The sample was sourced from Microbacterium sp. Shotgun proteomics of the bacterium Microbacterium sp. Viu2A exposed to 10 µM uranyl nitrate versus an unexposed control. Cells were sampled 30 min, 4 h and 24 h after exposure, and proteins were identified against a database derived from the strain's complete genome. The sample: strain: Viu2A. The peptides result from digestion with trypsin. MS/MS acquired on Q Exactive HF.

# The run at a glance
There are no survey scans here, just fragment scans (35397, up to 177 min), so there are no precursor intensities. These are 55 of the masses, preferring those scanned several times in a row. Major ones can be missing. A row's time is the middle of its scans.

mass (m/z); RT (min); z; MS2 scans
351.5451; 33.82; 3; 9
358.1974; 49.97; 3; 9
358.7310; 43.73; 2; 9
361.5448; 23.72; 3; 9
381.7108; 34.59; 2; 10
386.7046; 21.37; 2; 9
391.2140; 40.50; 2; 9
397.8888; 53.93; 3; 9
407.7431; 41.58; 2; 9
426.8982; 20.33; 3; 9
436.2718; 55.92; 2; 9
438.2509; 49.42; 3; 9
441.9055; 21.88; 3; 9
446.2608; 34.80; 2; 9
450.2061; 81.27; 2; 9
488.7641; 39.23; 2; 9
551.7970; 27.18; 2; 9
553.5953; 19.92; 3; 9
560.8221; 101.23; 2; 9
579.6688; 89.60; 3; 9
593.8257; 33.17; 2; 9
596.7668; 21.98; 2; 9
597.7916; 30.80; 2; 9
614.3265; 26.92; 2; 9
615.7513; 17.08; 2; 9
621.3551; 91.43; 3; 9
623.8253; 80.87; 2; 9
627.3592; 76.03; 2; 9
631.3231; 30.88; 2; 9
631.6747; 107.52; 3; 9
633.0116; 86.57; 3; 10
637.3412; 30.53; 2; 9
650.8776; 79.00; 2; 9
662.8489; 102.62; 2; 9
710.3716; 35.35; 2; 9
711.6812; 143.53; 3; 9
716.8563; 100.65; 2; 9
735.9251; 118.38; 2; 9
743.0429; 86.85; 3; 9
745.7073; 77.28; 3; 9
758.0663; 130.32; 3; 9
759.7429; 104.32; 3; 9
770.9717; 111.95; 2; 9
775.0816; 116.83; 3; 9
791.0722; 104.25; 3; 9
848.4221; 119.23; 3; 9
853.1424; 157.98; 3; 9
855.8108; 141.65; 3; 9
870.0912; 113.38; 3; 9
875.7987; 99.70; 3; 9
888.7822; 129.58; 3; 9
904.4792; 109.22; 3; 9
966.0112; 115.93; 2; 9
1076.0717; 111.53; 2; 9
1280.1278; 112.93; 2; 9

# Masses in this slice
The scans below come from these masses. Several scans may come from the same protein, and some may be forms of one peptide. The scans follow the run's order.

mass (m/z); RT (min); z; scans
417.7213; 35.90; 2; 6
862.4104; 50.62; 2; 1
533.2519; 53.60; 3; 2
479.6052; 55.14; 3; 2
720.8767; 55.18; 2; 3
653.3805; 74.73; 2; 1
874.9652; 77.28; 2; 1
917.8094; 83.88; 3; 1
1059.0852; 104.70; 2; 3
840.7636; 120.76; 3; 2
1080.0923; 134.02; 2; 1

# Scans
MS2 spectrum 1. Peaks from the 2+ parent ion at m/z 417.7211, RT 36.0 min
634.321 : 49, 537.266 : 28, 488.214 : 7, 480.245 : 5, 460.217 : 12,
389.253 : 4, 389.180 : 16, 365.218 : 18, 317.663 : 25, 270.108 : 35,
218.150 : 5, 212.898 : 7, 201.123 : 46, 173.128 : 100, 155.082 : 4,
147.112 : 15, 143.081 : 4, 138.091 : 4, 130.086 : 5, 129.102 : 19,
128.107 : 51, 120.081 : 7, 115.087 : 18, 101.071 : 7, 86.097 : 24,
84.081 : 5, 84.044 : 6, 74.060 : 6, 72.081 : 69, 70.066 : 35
Labelled peaks: 147.112 -> y1 | 218.150 -> y2 | 365.218 -> y3 | 480.245 -> y4 | 537.266 -> y5 | 634.321 -> y6 | 317.663 -> y6(2+) | 201.123 -> b2 | 129.102 -> y1-18 | 130.086 -> y1-17 | 173.128 -> a2 | 155.082 -> int(PG) | 270.108 -> int(PGD) | 488.214 -> int(PGDFA) | 70.066 -> imm. P | 72.081 -> imm. V | 74.060 -> imm. T | 84.081 -> imm. K-17 | 120.081 -> imm. F
Best match: VTPGDFAK
How sure: very high, 99%
Other possibilities: -
Protein: 4-aminobutyrate aminotransferase (gabT, A0A4Y4B4Y3, Microbacterium maritypicum)

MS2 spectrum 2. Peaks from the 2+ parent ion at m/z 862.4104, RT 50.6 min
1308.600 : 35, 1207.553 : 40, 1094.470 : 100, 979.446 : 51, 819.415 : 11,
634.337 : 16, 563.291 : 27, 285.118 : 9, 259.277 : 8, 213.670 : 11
Labelled peaks: 563.291 -> y5 | 634.337 -> y6 | 819.415 -> y8 | 979.446 -> y9 | 1094.470 -> y10 | 1207.553 -> y11 | 1308.600 -> y12
Best match: LSGGTTIDC(+57.02)GQAGTVMR
How sure: high, 90%
Other possibilities: -
Protein: 3-phosphoshikimate 1-carboxyvinyltransferase (aroA, A0AAD3X473, Microbacterium maritypicum)

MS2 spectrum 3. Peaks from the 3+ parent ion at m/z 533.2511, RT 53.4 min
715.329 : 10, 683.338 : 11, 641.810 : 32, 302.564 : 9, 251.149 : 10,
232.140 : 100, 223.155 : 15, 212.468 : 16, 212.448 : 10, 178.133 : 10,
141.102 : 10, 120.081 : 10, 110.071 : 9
Labelled peaks: 232.140 -> y2 | 641.810 -> y11(2+) | 715.329 -> y12(2+) | 141.102 -> a2 | 120.081 -> imm. F
Best match: APM(+15.99)SYPFRDGLDGR
How sure: low, 60%
Other possibilities: -
Protein: 4-aminobutyrate aminotransferase (gabT, A0A4Y4B4Y3, Microbacterium maritypicum), if the peptide is right

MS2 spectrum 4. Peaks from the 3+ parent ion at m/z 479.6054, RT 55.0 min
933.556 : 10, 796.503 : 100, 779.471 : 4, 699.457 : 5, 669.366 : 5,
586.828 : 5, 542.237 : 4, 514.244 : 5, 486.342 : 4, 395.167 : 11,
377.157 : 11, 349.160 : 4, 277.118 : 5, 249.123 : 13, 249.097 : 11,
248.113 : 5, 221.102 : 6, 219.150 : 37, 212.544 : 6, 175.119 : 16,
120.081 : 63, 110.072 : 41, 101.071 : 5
Labelled peaks: 175.119 -> y1 | 486.342 -> y4 | 699.457 -> y6 | 796.503 -> y7 | 933.556 -> y8 | 669.366 -> y11(2+) | 779.471 -> y7-17 | 586.828 -> y10-18(2+) | 219.150 -> a2 | 249.123 -> int(FE-28) | 277.118 -> int(FE) | 349.160 -> int(HPN) | 377.157 -> int(EQH-18) | 395.167 -> int(EQH) | 542.237 -> int(FEQH) | 101.071 -> imm. Q | 110.072 -> imm. H | 120.081 -> imm. F
Best match: VFEQHPNVVVLR
How sure: very high, 99%
Other possibilities: -
Protein: Aromatic amino acid aminotransferase (pat, A0A4Y4B141, Microbacterium maritypicum)

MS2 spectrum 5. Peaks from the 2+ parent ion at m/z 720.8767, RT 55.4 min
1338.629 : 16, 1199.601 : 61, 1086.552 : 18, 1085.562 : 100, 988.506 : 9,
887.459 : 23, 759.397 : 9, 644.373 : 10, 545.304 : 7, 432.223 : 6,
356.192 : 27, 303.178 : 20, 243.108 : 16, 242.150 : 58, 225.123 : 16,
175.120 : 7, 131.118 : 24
Labelled peaks: 175.120 -> y1 | 303.178 -> y2 | 432.223 -> y3 | 545.304 -> y4 | 644.373 -> y5 | 759.397 -> y6 | 887.459 -> y7 | 988.506 -> y8 | 1085.562 -> y9 | 1199.601 -> y10 | 242.150 -> b2 | 356.192 -> b3 | 225.123 -> b2-17 | 243.108 -> int(QN)
Best match: IQNPTQDVLEQR
How sure: very high, 99%
Other possibilities: -
Protein: Bifunctional o-acetylhomoserine/o-acetylserine sulfhydrylase (PWF71_10400, A0AAJ5SJU6, Microbacterium maritypicum)

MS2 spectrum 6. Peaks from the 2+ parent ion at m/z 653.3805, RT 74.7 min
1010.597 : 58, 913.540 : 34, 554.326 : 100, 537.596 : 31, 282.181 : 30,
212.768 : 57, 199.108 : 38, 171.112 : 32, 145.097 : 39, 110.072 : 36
Labelled peaks: 913.540 -> y8 | 1010.597 -> y9 | 554.326 -> y10(2+) | 199.108 -> b2 | 171.112 -> a2 | 282.181 -> int(PAI)
Best match: PTPPAIIALQER
How sure: high, 90%
Other possibilities: -
Protein: FAD-binding oxidoreductase (F6W70_06910, A0AAD3X4U5, Microbacterium maritypicum)

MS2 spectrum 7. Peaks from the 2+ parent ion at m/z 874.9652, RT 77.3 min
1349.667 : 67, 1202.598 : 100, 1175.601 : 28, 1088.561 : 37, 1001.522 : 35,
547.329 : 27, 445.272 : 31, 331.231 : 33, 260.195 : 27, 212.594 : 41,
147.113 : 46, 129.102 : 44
Labelled peaks: 147.113 -> y1 | 260.195 -> y2 | 331.231 -> y3 | 445.272 -> y4 | 1001.522 -> y10 | 1088.561 -> y11 | 1202.598 -> y12 | 1349.667 -> y13 | 547.329 -> b5 | 1175.601 -> b12 | 129.102 -> y1-18
Best match: KSALFNSGAEAVENAIK
How sure: very high, 99%
Other possibilities: -
Protein: 4-aminobutyrate aminotransferase (gabT, A0A4Y4B4Y3, Microbacterium maritypicum)

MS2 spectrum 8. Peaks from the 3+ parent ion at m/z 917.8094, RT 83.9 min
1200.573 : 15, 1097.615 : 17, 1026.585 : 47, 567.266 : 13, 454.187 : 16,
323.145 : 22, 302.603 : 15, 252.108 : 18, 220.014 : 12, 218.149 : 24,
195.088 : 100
Labelled peaks: 218.149 -> y2 | 1026.585 -> y11 | 1097.615 -> y12 | 195.088 -> b2 | 252.108 -> b3 | 323.145 -> b4 | 454.187 -> b5 | 567.266 -> b6
Best match: GHGAMIAAEFVDPETKAPNAALTAAVAK
How sure: high, 90%
Other possibilities: -
Protein: 4-aminobutyrate aminotransferase (gabT, A0A4Y4B4Y3, Microbacterium maritypicum)

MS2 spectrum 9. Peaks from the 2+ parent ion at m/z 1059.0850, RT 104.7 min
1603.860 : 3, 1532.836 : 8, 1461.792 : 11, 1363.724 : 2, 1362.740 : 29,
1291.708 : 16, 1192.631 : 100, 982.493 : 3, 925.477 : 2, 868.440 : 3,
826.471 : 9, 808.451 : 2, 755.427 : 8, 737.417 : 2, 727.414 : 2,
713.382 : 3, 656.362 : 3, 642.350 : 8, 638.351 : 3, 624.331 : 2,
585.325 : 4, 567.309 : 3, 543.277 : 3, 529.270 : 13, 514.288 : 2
Labelled peaks: 529.270 -> y4 | 642.350 -> y5 | 868.440 -> y7 | 925.477 -> y8 | 982.493 -> y9 | 1192.631 -> y11 | 1291.708 -> y12 | 1362.740 -> y13 | 1461.792 -> y14 | 1532.836 -> y15 | 1603.860 -> y16 | 514.288 -> b5 | 585.325 -> b6 | 656.362 -> b7 | 755.427 -> b8 | 826.471 -> b9 | 567.309 -> b6-18 | 638.351 -> b7-18 | 737.417 -> b8-18 | 808.451 -> b9-18
Best match: ALLDTAAVAVPLGGPELPQER
How sure: very high, 99%
Other possibilities: -
Protein: 4-aminobutyrate aminotransferase (gabT, A0A4Y4B4Y3, Microbacterium maritypicum)

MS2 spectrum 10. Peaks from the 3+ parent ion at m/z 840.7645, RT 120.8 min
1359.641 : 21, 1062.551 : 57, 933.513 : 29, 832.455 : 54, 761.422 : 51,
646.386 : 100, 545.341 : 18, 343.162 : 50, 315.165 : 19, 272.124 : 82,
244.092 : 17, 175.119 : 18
Labelled peaks: 175.119 -> y1 | 1062.551 -> y10 | 272.124 -> b3 | 343.162 -> b4 | 761.422 -> y14-18(2+) | 315.165 -> a4
Best match: GDVAITAHESALHRPMGAM(+15.99)ISALR
How sure: very low, 30%
Other possibilities: GDVAITAHESALHRPM(+15.99)GAMISALR (very low, 30%)
Protein: a variant or close relative of 3-phosphoshikimate 1-carboxyvinyltransferase (aroA, A0AAD3X473, Microbacterium maritypicum), if the peptide is right

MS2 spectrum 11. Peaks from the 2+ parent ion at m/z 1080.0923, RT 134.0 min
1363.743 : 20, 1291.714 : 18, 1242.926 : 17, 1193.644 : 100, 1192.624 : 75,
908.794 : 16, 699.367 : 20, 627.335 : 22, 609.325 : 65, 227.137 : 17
Labelled peaks: 1192.624 -> y11 | 227.137 -> b2 | 627.335 -> b6 | 1291.714 -> b14 | 609.325 -> b6-18
Best match: (+42.01)-ALLDTAAVAVPLGGPELPQER
How sure: low, 60%
Other possibilities: -
Protein: 4-aminobutyrate aminotransferase (gabT, A0A4Y4B4Y3, Microbacterium maritypicum), if the peptide is right

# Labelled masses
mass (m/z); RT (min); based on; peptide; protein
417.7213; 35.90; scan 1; VTPGDFAK; gabT
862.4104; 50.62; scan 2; LSGGTTIDC(+57.02)GQAGTVMR; aroA
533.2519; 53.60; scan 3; APM(+15.99)SYPFRDGLDGR (uncertain); gabT, if the peptide is right
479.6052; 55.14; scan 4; VFEQHPNVVVLR; pat
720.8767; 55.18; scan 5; IQNPTQDVLEQR; Bifunctional o-acetylhomoserine/o-acetylserine sulfhydrylase (A0AAJ5SJU6)
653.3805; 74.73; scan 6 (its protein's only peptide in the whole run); PTPPAIIALQER; FAD-binding oxidoreductase (A0AAD3X4U5) (rests on one peptide)
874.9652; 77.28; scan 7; KSALFNSGAEAVENAIK; gabT
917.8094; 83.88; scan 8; GHGAMIAAEFVDPETKAPNAALTAAVAK; gabT
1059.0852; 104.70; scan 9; ALLDTAAVAVPLGGPELPQER; gabT
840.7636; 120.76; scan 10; GDVAITAHESALHRPMGAM(+15.99)ISALR (only a guess); a variant or close relative of aroA, if the peptide is right
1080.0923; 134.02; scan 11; (+42.01)-ALLDTAAVAVPLGGPELPQER (uncertain); gabT, if the peptide is right

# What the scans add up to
- Scans 1, 7, 8 and 9: 4 peptides of 4-aminobutyrate aminotransferase (gabT, A0A4Y4B4Y3, Microbacterium maritypicum). These scans cover residues 2-22, 125-149 and 380-407 of its 454 residues. Scans 3 and 11 may belong here too.